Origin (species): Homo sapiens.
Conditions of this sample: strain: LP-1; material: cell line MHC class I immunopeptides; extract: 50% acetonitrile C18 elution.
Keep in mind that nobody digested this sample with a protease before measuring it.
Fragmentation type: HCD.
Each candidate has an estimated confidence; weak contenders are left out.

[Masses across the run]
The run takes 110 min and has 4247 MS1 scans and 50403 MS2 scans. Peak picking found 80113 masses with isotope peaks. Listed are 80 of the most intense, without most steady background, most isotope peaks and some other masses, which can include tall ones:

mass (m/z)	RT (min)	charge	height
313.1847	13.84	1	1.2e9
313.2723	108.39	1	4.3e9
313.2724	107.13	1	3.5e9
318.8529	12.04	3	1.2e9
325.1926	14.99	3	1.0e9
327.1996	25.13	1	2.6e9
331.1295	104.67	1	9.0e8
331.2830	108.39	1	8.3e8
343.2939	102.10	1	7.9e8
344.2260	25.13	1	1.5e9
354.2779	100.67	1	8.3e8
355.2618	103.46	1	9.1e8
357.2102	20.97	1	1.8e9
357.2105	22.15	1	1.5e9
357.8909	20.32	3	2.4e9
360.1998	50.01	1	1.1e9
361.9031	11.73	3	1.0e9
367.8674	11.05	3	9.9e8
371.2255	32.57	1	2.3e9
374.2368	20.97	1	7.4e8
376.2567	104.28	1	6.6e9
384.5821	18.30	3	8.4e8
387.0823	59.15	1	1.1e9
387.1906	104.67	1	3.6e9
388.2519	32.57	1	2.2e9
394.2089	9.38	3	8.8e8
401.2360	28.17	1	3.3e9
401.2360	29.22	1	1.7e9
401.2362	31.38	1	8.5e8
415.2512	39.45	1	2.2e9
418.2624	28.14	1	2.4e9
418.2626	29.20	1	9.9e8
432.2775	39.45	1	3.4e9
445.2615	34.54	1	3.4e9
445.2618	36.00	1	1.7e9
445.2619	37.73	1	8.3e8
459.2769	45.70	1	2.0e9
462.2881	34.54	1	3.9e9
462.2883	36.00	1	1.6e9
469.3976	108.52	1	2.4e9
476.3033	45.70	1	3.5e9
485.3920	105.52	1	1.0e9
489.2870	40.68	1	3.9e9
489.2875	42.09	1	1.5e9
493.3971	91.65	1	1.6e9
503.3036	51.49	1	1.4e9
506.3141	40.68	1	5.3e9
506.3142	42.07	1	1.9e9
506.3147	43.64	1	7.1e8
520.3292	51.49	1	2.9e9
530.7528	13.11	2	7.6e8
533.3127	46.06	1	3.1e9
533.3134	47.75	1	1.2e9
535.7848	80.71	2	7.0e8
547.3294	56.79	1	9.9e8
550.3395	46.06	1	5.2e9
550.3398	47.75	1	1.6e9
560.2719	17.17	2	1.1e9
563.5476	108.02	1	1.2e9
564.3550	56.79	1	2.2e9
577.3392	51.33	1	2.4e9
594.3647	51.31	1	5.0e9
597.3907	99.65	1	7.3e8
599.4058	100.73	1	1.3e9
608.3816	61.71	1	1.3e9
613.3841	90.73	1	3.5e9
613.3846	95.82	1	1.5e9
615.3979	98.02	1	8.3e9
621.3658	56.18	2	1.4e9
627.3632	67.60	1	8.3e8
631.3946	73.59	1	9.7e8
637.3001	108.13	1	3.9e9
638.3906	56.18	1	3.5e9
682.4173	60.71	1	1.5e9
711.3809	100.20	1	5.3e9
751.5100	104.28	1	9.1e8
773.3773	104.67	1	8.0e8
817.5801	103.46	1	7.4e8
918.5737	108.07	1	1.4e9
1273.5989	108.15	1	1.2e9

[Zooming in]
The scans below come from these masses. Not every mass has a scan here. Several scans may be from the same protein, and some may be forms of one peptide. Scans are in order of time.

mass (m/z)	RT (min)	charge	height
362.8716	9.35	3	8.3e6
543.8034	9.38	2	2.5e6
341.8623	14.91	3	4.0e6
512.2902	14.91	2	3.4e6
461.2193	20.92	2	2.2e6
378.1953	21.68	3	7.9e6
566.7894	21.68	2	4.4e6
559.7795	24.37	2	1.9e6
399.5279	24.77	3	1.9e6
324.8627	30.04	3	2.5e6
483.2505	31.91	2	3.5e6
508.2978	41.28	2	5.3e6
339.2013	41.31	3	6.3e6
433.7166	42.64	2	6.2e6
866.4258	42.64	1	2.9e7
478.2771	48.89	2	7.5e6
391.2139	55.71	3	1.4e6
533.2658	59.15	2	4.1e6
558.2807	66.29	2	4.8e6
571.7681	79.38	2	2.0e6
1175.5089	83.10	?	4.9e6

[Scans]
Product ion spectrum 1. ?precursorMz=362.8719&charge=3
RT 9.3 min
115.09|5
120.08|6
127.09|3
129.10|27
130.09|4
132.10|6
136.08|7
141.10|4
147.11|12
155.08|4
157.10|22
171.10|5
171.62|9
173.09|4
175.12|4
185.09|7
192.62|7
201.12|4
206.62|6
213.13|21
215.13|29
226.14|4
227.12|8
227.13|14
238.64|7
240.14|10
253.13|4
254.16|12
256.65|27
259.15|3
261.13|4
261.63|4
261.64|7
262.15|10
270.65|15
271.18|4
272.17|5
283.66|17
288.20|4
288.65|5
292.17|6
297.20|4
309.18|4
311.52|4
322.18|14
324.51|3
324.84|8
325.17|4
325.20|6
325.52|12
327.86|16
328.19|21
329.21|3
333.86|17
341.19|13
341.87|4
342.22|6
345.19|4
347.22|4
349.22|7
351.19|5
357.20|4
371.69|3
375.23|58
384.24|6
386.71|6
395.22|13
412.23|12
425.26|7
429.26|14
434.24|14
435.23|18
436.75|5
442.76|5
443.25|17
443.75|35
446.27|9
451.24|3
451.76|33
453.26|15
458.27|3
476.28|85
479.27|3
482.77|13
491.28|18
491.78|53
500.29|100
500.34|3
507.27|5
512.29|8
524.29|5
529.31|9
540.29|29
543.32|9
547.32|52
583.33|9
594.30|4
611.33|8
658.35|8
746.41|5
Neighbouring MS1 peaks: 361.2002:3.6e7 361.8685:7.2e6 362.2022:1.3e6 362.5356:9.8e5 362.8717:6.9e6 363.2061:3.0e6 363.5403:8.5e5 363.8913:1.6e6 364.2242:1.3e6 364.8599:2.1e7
Leading candidate: SPRAQATSRL
Conf.: 0.99
Source protein: Gephyrin (GPHN, Q9NQX3)
Peak annotations:
  500.29 y9^2
  476.28 y4
  375.23 y3
  491.78 y9-NH3^2
  547.32 y5
  451.76 y8^2
  540.29 b5
  157.10 a2
  491.28 y9-H2O^2
  443.25 y8-NH3^2
  333.86 y9^3
  453.26 internal-PRAQ
  270.65 b5^2
  341.19 b3
  254.16 internal-PR
  412.23 b4
  529.31 y5-H2O
  583.33 a6
  611.33 b6
  658.35 y6-NH3
  512.29 a5
  261.64 b5-H2O^2
  238.64 y4^2
  185.09 b2
  206.62 b4^2
  325.20 internal-PRA
  132.10 y1
  384.24 a4
  442.76 y8-H2O^2
  746.41 y7
  171.10 b3^2
  524.29 internal-PRAQA
  288.20 y2
  155.08 internal-AT-H2O
  271.18 y2-NH3
  594.30 b6-NH3
  173.09 internal-AT
  357.20 parent-NH3^3
  345.19 internal-TSR
  458.27 y4-H2O

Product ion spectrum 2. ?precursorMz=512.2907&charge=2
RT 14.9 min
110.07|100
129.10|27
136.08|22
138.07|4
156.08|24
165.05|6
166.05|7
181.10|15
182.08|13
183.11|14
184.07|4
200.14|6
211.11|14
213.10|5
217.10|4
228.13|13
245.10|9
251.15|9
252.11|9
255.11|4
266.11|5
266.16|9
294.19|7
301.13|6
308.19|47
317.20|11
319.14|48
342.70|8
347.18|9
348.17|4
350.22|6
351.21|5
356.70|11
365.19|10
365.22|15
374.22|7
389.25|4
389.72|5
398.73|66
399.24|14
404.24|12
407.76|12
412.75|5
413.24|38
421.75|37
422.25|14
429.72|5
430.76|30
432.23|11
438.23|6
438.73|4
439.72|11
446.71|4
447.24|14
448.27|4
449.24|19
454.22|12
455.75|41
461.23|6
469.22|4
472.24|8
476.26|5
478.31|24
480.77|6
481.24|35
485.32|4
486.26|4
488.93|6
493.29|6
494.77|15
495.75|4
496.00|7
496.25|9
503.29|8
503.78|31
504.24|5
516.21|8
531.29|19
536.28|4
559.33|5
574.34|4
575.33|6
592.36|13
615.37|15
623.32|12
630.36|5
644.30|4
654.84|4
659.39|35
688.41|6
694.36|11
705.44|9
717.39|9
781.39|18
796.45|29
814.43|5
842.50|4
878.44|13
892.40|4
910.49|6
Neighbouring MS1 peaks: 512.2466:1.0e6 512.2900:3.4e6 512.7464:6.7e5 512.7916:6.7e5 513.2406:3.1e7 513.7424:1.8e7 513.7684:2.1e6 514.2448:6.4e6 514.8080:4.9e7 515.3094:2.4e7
Leading candidate: LNHKVLHY
Conf.: 0.99
Source protein: Engulfment and cell motility protein 2 (ELMO2, Q96JJ3)
Peak annotations:
  110.07 imm. H
  398.73 y6^2
  319.14 y2
  455.75 y7^2
  413.24 b7-NH3^2
  421.75 b7^2
  659.39 y5
  503.78 parent-NH3^2
  796.45 y6
  478.31 internal-HKVL
  136.08 imm. Y
  531.29 y4
  211.11 b2-NH3
  447.24 y7-NH3^2
  228.13 b2
  592.36 b5
  182.08 y1
  432.23 y3
  365.19 b3
  266.16 internal-HK
  705.44 b6
  252.11 internal-NH
  347.18 b3-H2O
  251.15 internal-LH
  503.29 parent-H2O^2
  200.14 a2
  575.33 b5-NH3
  688.41 b6-NH3
  350.22 internal-VLH
  910.49 y7
  301.13 y2-H2O
  493.29 b4
  412.75 b7-H2O^2
  476.26 b4-NH3
  574.34 b5-H2O
  842.50 b7
  348.17 b3-NH3

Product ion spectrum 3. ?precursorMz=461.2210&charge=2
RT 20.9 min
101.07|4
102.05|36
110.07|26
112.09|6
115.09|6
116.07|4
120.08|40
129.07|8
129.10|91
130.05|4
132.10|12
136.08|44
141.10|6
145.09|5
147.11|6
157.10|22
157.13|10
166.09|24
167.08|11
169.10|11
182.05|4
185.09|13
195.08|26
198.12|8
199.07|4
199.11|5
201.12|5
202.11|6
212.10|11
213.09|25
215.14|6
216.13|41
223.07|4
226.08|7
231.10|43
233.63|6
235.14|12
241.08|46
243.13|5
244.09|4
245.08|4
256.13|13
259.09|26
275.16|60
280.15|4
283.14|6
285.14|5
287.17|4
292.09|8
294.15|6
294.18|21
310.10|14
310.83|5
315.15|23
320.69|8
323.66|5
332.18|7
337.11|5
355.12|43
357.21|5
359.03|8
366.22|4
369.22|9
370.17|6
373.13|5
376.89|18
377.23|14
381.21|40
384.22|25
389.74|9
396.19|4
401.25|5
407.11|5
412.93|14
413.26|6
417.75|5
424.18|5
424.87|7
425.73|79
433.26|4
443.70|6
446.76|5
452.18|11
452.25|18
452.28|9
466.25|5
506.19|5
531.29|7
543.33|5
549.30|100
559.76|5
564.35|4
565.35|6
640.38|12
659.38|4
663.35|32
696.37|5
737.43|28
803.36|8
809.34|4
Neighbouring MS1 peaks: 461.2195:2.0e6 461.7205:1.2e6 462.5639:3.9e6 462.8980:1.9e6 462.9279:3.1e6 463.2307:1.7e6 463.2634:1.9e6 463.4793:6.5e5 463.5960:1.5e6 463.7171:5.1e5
Leading candidate: EENPASKF
Conf.: 0.99
Source protein: Eukaryotic translation initiation factor 4B (EIF4B, P23588)
Peak annotations:
  549.30 y5
  275.16 y5^2
  241.08 b2-H2O
  231.10 a2
  355.12 b3-H2O
  381.21 y3
  120.08 imm. F
  102.05 a1
  663.35 y6
  259.09 b2
  384.22 internal-PASK
  166.09 y1
  294.18 y2
  452.25 y4
  256.13 internal-PAS
  452.18 b4-H2O
  531.29 y5-H2O
  332.18 y6^2
  370.17 internal-NPAS
  283.14 internal-NPA
  373.13 b3
  323.66 y6-NH3^2
  287.17 internal-ASK

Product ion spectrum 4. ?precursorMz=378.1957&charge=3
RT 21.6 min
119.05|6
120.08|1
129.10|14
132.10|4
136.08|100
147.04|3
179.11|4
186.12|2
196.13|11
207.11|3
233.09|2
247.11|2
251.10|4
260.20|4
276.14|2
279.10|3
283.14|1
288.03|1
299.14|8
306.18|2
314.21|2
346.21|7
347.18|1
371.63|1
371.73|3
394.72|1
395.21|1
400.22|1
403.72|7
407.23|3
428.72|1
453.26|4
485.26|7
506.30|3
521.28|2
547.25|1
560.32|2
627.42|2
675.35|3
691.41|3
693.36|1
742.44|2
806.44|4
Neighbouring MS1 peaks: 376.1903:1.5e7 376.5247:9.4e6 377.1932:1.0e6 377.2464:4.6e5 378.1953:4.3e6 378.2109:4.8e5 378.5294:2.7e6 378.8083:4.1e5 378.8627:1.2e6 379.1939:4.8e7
Leading candidate: YYDGKVM(ox)KL
Conf.: 0.99
Source protein: DNA topoisomerase 1 (TOP1, P11387)
Peak annotations:
  136.08 imm. Y
  299.14 a2
  403.72 y7^2
  485.26 y8^2
  346.21 y6^2
  806.44 y7
  132.10 y1
  251.10 internal-YD-CO
  453.26 y8-CH4SO^2
  260.20 y2
  506.30 y4
  691.41 y6
  279.10 internal-YD
  371.73 y7-CH4SO^2
  407.23 y3
  186.12 internal-GK
  276.14 internal-M(ox)K
  627.42 y6-CH4SO
  742.44 y7-CH4SO
  314.21 y6-CH4SO^2
  247.11 internal-VM(ox)
  400.22 internal-DGKV
  395.21 y7-NH3^2
  394.72 y7-H2O^2

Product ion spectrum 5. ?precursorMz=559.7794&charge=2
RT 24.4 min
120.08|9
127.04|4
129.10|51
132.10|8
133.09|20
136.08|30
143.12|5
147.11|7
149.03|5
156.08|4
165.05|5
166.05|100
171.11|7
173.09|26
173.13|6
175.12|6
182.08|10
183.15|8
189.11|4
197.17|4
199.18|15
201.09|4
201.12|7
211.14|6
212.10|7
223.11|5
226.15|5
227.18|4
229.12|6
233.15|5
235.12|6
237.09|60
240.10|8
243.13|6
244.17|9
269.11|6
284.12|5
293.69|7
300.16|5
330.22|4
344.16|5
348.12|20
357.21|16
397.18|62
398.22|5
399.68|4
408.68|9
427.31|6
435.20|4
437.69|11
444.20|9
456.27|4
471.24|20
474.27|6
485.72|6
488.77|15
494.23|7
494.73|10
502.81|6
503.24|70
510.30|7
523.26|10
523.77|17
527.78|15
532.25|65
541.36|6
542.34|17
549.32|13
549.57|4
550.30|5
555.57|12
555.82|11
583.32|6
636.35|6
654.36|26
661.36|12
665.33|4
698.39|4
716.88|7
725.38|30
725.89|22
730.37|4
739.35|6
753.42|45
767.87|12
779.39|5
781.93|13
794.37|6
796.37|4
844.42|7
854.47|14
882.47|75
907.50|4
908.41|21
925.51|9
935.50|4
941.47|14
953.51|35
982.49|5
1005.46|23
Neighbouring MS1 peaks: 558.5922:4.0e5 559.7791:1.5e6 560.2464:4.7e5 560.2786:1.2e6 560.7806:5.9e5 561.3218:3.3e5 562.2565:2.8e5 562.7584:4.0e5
Leading candidate: SPRELAVEAM(ox)
Conf.: 0.99
Source protein: Filamin-binding LIM protein 1 (FBLIM1, Q8WUP2)
Peak annotations:
  166.05 y1
  882.47 b8
  237.09 y2
  753.42 b7
  953.51 b9
  654.36 b6
  173.09 y2-CH4SO
  348.12 y3-H2O
  527.78 parent-CH4SO^2
  854.47 a8
  925.51 a9
  636.35 b6-H2O
  583.32 b5
  300.16 internal-AVE
  935.50 b9-H2O

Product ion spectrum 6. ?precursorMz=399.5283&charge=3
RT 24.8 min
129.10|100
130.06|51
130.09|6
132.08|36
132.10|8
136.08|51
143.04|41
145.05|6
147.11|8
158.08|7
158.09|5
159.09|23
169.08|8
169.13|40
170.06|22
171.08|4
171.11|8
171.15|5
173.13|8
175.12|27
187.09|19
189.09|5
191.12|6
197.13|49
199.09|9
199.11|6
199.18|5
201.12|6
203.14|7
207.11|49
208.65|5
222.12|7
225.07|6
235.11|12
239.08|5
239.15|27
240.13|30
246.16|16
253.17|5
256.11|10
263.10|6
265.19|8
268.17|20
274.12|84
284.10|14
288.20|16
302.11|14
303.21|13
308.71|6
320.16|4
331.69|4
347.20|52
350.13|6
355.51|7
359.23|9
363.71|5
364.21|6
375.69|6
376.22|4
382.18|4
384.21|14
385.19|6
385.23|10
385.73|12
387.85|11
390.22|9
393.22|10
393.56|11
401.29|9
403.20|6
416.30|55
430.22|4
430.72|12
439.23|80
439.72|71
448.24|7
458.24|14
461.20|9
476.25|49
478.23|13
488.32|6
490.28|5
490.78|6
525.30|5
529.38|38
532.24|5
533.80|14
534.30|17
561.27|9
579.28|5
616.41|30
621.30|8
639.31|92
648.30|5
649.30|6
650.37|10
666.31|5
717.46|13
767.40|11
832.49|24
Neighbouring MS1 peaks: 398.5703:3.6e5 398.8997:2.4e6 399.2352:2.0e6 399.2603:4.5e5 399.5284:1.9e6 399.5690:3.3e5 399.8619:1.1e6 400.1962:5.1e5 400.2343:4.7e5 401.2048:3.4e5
Leading candidate: DWQKYETAR
Conf.: 0.99
Source protein: DNA topoisomerase 1 (TOP1, P11387)
Peak annotations:
  639.31 y5
  274.12 a2
  439.23 y7-H2O^2
  439.72 y7-NH3^2
  347.20 y3
  136.08 imm. Y
  476.25 y4
  175.12 y1
  159.09 imm. W
  246.16 y2
  458.24 y4-H2O
  284.10 b2-H2O
  302.11 b2
  384.21 y6^2
  767.40 y6
  621.30 y5-H2O
  448.24 y7^2
  375.69 y6-NH3^2
  158.09 y1-NH3
  320.16 y5^2
Probable co-eluting peptide: KSFDTSLIRK, 3+, precursor 398.90. Ions: y1 147.11, y2 303.21, y3 416.30, b4 478.23, y4 529.38, b5 579.28, y5 616.41, b6 666.31, y6 717.46, y7 832.49

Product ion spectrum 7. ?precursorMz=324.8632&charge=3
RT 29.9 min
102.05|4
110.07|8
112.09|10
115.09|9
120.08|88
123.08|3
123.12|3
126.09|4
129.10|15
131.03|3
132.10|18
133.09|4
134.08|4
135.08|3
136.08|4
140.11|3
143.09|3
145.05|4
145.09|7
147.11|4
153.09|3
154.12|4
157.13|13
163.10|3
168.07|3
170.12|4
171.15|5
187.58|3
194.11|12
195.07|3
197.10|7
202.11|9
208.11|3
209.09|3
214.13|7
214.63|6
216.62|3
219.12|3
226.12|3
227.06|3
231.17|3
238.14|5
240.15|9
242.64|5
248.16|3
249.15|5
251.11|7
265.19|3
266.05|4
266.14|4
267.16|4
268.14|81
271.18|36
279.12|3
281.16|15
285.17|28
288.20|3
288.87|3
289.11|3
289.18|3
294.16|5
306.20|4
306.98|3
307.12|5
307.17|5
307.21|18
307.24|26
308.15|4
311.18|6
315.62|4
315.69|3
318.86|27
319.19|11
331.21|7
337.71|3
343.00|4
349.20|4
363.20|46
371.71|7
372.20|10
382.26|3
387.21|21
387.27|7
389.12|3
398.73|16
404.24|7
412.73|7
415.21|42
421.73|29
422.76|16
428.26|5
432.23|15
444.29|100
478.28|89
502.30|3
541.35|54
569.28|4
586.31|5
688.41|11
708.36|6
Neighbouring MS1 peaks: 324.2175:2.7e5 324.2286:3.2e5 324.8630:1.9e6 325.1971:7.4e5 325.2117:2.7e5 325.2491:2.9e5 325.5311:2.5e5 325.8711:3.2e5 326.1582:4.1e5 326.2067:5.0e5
Leading candidate: QRFPGRVL
Conf.: 0.99
Source protein: Protein THEM6 (THEM6, Q8WUY1)
Peak annotations:
  444.29 y4
  120.08 imm. F
  268.14 b2-NH3
  541.35 y5
  363.20 b6-NH3^2
  415.21 b3-NH3
  271.18 y5^2
  285.17 b2
  318.86 parent-H2O^3
  132.10 y1
  422.76 y7^2
  432.23 b3
  319.19 parent-NH3^3
  688.41 y6
  112.09 imm. R-NH3
  371.71 b6^2
  387.27 y3
  214.13 internal-GR
  412.73 b7-NH3^2
  404.24 a3
  311.18 internal-PGR
  586.31 b5
  134.08 b2-H2O^2
  569.28 b5-NH3
  267.16 b2-H2O
  208.11 b3-NH3^2
  231.17 y2
  143.09 b2^2
  216.62 b3^2

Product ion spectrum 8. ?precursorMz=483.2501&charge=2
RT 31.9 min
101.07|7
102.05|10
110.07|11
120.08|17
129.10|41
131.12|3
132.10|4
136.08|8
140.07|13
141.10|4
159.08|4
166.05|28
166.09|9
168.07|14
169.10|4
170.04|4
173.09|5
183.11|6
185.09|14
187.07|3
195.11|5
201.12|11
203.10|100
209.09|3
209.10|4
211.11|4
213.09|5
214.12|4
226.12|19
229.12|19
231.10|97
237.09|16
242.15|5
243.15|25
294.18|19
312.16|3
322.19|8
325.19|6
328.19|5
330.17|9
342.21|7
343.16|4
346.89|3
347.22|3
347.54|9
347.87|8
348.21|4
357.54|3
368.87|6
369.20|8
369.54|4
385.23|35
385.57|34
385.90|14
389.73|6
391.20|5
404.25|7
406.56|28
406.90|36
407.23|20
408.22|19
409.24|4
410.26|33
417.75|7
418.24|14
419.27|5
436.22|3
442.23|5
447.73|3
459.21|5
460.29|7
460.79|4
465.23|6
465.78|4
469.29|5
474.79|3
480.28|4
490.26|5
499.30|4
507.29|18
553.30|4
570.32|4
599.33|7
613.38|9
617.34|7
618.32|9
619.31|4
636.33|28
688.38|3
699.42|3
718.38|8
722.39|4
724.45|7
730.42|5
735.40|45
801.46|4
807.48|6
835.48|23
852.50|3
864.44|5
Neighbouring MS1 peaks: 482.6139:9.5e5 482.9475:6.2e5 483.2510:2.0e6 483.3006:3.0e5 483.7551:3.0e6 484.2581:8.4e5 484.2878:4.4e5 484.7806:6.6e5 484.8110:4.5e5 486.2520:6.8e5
Leading candidate: TEVEVNKF
Conf.: 0.99
Source protein: Gephyrin (GPHN, Q9NQX3)
Peak annotations:
  203.10 a2
  231.10 b2
  735.40 y6
  636.33 y5
  408.22 y3
  294.18 y2
  507.29 y4
  120.08 imm. F
  102.05 imm. E
  166.09 y1
  618.32 y5-H2O
  330.17 b3
  718.38 y6-NH3
  342.21 internal-VNK
  213.09 b2-H2O
  328.19 internal-VEV
  490.26 y4-NH3
  459.21 b4
  391.20 y3-NH3
  864.44 y7
  442.23 internal-VEVN
  619.31 y5-NH3
  343.16 internal-EVN
  312.16 b3-H2O

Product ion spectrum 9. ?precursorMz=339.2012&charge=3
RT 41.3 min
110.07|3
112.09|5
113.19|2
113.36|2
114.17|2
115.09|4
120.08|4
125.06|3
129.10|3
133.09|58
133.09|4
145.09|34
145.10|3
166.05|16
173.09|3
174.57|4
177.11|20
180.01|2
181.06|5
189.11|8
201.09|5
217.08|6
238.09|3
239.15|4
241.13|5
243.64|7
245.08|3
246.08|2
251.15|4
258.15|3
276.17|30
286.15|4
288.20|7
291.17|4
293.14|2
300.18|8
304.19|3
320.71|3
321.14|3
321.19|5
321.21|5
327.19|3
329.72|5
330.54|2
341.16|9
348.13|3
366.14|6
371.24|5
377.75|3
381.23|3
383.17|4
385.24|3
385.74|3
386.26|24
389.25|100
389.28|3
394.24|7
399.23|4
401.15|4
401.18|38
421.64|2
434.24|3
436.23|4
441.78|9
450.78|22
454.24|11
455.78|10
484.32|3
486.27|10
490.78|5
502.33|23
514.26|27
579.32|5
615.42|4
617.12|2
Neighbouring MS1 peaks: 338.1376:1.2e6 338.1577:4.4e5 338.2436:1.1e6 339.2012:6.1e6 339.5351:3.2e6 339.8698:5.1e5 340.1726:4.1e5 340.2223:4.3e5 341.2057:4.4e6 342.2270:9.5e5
Leading candidate: DERLITRL
Conf.: 0.99
Source protein: LIM domain-binding protein 1 (LDB1, Q86U70) (or a close relative)
Peak annotations:
  389.25 y3
  401.18 b3
  514.26 b4
  386.26 y6^2
  502.33 y4
  450.78 y7^2
  486.27 a4
  441.78 y7-H2O^2
  288.20 y2
  217.08 a2
  201.09 b3^2
  112.09 imm. R-NH3
  371.24 y3-H2O
  399.23 internal-ERL
  286.15 internal-ER
  615.42 y5
  383.17 b3-H2O
  484.32 y4-H2O
  434.24 b7-NH3^2
  245.08 b2
  258.15 internal-TR
  377.75 y6-NH3^2
  381.23 internal-ERL-H2O

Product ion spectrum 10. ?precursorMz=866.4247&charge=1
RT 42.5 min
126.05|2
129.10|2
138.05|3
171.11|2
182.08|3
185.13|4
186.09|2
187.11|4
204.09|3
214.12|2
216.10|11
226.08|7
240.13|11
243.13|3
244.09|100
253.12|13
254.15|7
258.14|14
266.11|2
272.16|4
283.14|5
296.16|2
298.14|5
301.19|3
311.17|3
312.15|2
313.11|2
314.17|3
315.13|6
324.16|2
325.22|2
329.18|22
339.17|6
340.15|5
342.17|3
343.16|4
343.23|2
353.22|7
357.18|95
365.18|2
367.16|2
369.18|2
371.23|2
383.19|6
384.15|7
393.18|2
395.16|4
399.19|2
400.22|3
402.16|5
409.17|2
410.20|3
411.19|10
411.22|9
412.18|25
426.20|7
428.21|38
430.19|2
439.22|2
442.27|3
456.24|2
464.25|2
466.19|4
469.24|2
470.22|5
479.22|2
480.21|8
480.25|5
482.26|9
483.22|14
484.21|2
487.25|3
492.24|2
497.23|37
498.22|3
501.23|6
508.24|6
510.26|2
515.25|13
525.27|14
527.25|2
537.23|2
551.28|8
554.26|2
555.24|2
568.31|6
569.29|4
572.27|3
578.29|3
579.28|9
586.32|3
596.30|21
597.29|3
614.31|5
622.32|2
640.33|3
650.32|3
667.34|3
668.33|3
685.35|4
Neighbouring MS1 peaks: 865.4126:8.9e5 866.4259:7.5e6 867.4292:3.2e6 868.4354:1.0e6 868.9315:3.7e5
Leading candidate: NEIASVAY
Conf.: 0.99
Source protein: Eukaryotic translation initiation factor 3 subunit D (EIF3D, O15371)
Peak annotations:
  244.09 b2
  357.18 b3
  428.21 b4
  497.23 b5-H2O
  329.18 a3
  596.30 b6-H2O
  258.14 internal-ASV
  515.25 b5
  253.12 y2
  240.13 internal-ASV-H2O
  216.10 a2
  411.19 b4-NH3
  254.15 internal-IAS-H2O
  614.31 b6
  685.35 b7
  187.11 internal-SV
  185.13 internal-IA
  272.16 internal-IAS
  667.34 b7-H2O
  314.17 internal-EIA
  498.22 b5-NH3
  243.13 internal-EI
  487.25 a5
  410.20 b4-H2O
  182.08 y1
  400.22 a4
  597.29 b6-NH3
  668.33 b7-NH3
  171.11 internal-VA
  439.22 y4
  492.24 y5-H2O
  371.23 internal-IASV
  296.16 internal-EIA-H2O
  510.26 y5

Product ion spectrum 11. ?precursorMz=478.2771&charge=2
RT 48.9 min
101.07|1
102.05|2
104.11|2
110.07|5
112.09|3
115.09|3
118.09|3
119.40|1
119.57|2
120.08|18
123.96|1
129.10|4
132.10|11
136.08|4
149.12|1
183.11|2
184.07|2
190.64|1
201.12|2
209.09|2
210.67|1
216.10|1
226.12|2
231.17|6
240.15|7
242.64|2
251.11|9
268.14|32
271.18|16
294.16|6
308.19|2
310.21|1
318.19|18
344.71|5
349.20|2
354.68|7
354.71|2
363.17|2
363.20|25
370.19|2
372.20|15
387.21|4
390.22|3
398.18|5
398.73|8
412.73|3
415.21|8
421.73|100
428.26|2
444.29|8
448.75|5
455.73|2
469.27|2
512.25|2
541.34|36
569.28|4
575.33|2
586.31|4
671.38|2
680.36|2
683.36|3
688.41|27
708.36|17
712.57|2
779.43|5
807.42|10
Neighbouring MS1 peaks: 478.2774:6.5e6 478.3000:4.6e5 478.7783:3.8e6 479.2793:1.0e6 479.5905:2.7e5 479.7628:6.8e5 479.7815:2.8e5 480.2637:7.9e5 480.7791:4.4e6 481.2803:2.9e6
Against scan 7, the neutral mass is about 17.03 Da lighter. The peaks in common include that scan's y1, y2, y4, y5, y5^2 and y6. Moved by the same mass, divided by the ion's charge: scan 7's b2 to 268.14, b3 to 415.21, b5 to 569.28, b6^2 to 363.20.
Leading candidate: (pyro)-QRFPGRVL
Conf.: 0.99
Source protein: Protein THEM6 (THEM6, Q8WUY1)
Peak annotations:
  541.34 y5
  268.14 b2
  688.41 y6
  363.20 b6^2
  120.08 imm. F
  708.36 b6-NH3
  271.18 y5^2
  132.10 y1
  807.42 b7-NH3
  251.11 b2-NH3
  415.21 b3
  444.29 y4
  354.68 b6-NH3^2
  240.15 a2
  231.17 y2
  398.18 b3-NH3
  344.71 y6^2
  387.21 a3
  569.28 b5
  112.09 imm. R-NH3
  412.73 b7^2
  469.27 parent-H2O^2
  671.38 y6-NH3
  101.07 imm. Q

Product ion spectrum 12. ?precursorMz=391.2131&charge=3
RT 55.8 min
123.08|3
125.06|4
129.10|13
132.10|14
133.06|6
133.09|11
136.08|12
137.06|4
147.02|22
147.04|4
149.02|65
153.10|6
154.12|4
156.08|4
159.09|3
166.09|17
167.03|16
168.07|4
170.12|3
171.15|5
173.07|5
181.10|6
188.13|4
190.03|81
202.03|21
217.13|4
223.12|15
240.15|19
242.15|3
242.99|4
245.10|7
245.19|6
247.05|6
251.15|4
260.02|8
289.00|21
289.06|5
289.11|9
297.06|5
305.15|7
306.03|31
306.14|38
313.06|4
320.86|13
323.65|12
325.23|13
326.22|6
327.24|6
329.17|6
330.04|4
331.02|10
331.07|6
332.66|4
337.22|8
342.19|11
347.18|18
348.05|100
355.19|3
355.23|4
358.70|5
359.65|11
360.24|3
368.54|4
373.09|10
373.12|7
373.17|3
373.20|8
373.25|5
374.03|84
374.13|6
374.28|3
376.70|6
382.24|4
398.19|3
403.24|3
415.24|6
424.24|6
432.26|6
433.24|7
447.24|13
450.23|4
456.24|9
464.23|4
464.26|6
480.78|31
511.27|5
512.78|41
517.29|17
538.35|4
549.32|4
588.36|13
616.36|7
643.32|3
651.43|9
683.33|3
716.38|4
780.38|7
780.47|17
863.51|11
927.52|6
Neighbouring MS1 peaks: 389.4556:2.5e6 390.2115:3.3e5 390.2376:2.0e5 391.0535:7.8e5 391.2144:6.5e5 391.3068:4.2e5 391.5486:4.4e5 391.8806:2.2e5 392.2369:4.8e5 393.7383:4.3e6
Leading candidate: FPM(ox)EIRHLL
Conf.: 0.90
Source protein: Signal transducer and activator of transcription 4 (STAT4, Q14765)
Peak annotations:
  512.78 y8^2
  480.78 y8-CH4SO^2
  780.47 y6
  132.10 y1
  342.19 y8^3
  863.51 y7-CH4SO
  651.43 y5
  464.26 y7^2
  326.22 y5^2
  432.26 y7-CH4SO^2
  927.52 y7
  245.19 y2
  538.35 y4
  217.13 a2
  464.23 b7^2
  382.24 y3

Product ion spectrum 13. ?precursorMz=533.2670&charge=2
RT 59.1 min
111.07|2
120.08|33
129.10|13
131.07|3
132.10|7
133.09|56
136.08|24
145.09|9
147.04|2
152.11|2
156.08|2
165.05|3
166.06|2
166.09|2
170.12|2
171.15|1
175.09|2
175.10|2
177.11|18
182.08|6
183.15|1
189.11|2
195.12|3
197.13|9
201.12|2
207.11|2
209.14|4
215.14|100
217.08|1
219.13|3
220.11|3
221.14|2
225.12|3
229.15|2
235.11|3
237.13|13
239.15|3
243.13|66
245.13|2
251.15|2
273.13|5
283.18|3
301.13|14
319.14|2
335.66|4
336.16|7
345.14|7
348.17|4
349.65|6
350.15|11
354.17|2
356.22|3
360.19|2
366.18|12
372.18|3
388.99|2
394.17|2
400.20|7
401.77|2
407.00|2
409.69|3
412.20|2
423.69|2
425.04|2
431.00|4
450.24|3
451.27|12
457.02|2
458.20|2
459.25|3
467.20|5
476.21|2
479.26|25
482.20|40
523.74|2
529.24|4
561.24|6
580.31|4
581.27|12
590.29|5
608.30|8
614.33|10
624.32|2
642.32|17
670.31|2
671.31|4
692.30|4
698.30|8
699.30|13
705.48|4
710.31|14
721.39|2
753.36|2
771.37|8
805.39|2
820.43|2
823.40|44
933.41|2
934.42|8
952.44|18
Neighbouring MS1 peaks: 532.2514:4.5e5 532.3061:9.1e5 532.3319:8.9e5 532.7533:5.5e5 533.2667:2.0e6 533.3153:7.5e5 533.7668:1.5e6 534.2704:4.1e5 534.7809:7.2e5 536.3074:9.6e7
Leading candidate: LELEVHYY
Conf.: 0.99
Source protein: Intermembrane lipid transfer protein VPS13A (VPS13A, Q96RL7)
Peak annotations:
  215.14 a2
  243.13 b2
  823.40 y6
  482.20 y3
  479.26 internal-LEVH
  136.08 imm. Y
  952.44 y7
  301.13 internal-HY
  710.31 y5
  237.13 internal-VH
  581.27 y4
  366.18 internal-EVH
  934.42 y7-H2O
  345.14 y2
  400.20 internal-VHY
  182.08 y1
  273.13 internal-HY-CO
  209.14 internal-VH-CO
  692.30 y5-H2O
  529.24 internal-EVHY
  348.17 internal-EVH-H2O
  372.18 internal-ELE
  225.12 b2-H2O
  356.22 b3
  412.20 y6^2
  805.39 y6-H2O
  354.17 internal-ELE-H2O
  721.39 b6

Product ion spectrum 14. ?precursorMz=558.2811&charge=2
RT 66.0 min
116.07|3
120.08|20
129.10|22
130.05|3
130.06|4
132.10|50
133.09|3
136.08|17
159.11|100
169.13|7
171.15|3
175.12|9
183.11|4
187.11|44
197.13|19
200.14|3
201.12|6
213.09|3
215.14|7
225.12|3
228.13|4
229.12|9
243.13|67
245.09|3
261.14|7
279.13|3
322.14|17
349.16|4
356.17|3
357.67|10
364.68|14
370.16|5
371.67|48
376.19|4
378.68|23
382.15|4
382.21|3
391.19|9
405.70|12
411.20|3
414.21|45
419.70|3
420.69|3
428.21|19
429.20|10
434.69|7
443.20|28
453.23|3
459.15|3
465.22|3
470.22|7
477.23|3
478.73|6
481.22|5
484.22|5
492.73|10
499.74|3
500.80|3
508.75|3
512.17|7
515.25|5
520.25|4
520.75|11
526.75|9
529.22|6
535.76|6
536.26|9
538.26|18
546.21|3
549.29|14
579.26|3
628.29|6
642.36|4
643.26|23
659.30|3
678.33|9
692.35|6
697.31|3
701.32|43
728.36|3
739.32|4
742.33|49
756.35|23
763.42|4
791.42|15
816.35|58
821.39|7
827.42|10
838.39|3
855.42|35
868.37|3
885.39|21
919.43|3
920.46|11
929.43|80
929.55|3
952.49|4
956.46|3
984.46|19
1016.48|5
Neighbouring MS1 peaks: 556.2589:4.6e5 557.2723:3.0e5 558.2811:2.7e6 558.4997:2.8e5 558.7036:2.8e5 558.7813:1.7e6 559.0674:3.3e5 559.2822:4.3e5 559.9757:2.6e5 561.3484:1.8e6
Leading candidate: VPM(ox)HFNLEL
Conf.: 0.99
Source protein: Intermembrane lipid transfer protein VPS13A (VPS13A, Q96RL7)
Peak annotations:
  243.13 y2-H2O
  132.10 y1
  742.33 b6
  371.67 b6^2
  855.42 b7
  756.35 internal-PM(ox)HFNL
  643.26 internal-PM(ox)HFN
  120.08 imm. F
  197.13 b2
  428.21 b7^2
  984.46 b8
  791.42 b7-CH4SO
  920.46 b8-CH4SO
  827.42 a7
  492.73 b8^2
  678.33 b6-CH4SO
  261.14 y2
  169.13 a2
  529.22 internal-PM(ox)HF
  628.29 b5
  1016.48 y8
  484.22 b8-NH3^2
  481.22 b4
  952.49 y8-CH4SO
  382.15 internal-PM(ox)H
  453.23 a4
  546.21 internal-M(ox)HFN
  499.74 y8-H2O^2
  508.75 y8^2
  838.39 b7-NH3
  956.46 a8
  419.70 b7-NH3^2
  919.43 y7

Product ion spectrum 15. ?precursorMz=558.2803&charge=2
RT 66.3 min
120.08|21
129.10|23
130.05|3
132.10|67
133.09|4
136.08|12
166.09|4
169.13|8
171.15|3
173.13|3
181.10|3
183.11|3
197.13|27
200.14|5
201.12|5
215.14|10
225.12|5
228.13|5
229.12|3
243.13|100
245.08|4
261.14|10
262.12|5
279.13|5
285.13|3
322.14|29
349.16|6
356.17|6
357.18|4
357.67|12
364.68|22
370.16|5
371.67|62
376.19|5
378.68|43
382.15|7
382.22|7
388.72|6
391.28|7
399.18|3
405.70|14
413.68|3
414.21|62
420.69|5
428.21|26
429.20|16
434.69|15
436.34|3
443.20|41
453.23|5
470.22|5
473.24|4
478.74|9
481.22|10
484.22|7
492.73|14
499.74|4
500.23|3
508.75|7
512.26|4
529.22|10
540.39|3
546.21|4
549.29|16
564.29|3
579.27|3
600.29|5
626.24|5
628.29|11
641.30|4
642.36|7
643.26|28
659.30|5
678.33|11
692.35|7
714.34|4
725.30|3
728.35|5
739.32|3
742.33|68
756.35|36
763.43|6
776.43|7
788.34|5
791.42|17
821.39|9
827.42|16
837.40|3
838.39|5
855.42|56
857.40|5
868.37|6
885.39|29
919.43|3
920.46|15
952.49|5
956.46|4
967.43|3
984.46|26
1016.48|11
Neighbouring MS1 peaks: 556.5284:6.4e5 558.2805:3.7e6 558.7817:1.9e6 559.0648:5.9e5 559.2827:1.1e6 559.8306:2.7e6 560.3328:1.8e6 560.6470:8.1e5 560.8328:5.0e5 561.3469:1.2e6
The same precursor as scan 14 and at about the same time. The peaks in common include scan 14's b7^2, b8, b8^2, y1, y2, y7, y8 and y8^2.
Leading candidate: VPM(ox)HFNLEL
Conf.: 0.99
Source protein: Intermembrane lipid transfer protein VPS13A (VPS13A, Q96RL7)
Peak annotations:
  243.13 y2-H2O
  742.33 b6
  132.10 y1
  371.67 b6^2
  855.42 b7
  756.35 internal-PM(ox)HFNL
  643.26 internal-PM(ox)HFN
  197.13 b2
  428.21 b7^2
  984.46 b8
  120.08 imm. F
  791.42 b7-CH4SO
  827.42 a7
  920.46 b8-CH4SO
  492.73 b8^2
  1016.48 y8
  628.29 b5
  678.33 b6-CH4SO
  261.14 y2
  529.22 internal-PM(ox)HF
  481.22 b4
  169.13 a2
  508.75 y8^2
  484.22 b8-NH3^2
  382.15 internal-PM(ox)H
  600.29 a5
  228.13 internal-NL
  200.14 internal-NL-CO
  453.23 a4
  838.39 b7-NH3
  262.12 internal-FN
  952.49 y8-CH4SO
  714.34 a6
  499.74 y8-H2O^2
  546.21 internal-M(ox)HFN
  512.26 internal-HFNL
  956.46 a8
  357.18 internal-NLE
  725.30 b6-NH3
  399.18 internal-HFN
  919.43 y7
  500.23 y8-NH3^2
  564.29 b5-CH4SO
  967.43 b8-NH3
  285.13 internal-HF
  837.40 b7-H2O

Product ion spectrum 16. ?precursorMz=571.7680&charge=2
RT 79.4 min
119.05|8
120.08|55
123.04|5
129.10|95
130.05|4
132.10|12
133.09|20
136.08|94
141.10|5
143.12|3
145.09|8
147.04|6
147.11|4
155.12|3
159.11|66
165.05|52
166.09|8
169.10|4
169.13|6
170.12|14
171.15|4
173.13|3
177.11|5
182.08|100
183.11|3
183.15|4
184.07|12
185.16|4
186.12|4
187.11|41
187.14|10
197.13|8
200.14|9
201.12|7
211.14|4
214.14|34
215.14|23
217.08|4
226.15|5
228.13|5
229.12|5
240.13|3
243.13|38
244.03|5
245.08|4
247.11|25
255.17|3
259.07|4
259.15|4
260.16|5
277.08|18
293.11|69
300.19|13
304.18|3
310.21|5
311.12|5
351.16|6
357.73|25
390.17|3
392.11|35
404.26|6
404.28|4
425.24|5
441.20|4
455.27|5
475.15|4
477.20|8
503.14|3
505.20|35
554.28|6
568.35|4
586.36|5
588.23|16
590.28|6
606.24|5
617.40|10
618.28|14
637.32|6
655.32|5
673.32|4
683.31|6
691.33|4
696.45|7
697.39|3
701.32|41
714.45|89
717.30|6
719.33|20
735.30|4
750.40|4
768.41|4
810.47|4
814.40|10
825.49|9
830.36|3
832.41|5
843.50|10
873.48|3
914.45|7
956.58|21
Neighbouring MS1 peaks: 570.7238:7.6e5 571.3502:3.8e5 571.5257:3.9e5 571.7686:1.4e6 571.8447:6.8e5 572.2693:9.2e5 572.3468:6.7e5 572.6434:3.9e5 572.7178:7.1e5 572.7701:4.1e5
Leading candidate: M(ox)EDLLTLEY
Conf.: 0.99
Source protein: Intermembrane lipid transfer protein VPS13A (VPS13A, Q96RL7)
Peak annotations:
  182.08 y1
  136.08 imm. Y
  293.11 y2-H2O
  701.32 b6-H2O
  392.11 b3
  505.20 b4
  719.33 b6
  277.08 b2
  618.28 b5
  814.40 b7-H2O
  477.20 a4
  554.28 b5-CH4SO
  590.28 a5
  311.12 y2
  655.32 b6-CH4SO
  832.41 b7
  768.41 b7-CH4SO
  259.07 b2-H2O
  691.33 a6
  441.20 b4-CH4SO

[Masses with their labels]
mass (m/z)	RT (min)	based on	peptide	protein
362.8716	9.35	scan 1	SPRAQATSRL	GPHN
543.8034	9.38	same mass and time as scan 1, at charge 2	SPRAQATSRL	GPHN
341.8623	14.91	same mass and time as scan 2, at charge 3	LNHKVLHY	ELMO2
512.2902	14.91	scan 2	LNHKVLHY	ELMO2
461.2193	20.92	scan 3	EENPASKF	EIF4B
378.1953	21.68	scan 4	YYDGKVM(ox)KL	TOP1
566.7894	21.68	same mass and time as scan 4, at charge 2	YYDGKVM(ox)KL	TOP1
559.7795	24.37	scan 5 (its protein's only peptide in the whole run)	SPRELAVEAM(ox)	FBLIM1 (rests on one peptide)
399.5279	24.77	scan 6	DWQKYETAR	TOP1
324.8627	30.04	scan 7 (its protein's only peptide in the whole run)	QRFPGRVL	THEM6 (rests on one peptide)
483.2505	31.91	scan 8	TEVEVNKF	GPHN
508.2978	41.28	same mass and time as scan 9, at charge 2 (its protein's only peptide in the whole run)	DERLITRL	LDB1 (or a close relative) (rests on one peptide)
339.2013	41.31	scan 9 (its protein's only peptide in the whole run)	DERLITRL	LDB1 (or a close relative) (rests on one peptide)
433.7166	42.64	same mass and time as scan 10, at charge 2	NEIASVAY	EIF3D
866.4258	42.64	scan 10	NEIASVAY	EIF3D
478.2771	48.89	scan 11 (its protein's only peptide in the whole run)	(pyro)-QRFPGRVL	THEM6 (rests on one peptide)
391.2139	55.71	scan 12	FPM(ox)EIRHLL	STAT4
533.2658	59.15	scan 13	LELEVHYY	VPS13A
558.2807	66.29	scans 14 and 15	VPM(ox)HFNLEL	VPS13A
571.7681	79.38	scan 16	M(ox)EDLLTLEY	VPS13A
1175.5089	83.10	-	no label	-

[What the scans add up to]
- Scans 1 and 8: 2 peptides of Gephyrin (GPHN, Q9NQX3). These scans cover residues 270-279 and 491-498 of its 736 residues.
- Scans 4 and 6: 2 peptides of DNA topoisomerase 1 (TOP1, P11387). These scans cover residues 241-249 and 440-448 of its 765 residues.
- Scans 13, 14, 15 and 16: 3 peptides of Intermembrane lipid transfer protein VPS13A (VPS13A, Q96RL7). These scans cover residues 742-750, 958-966 and 1768-1775 of its 3174 residues.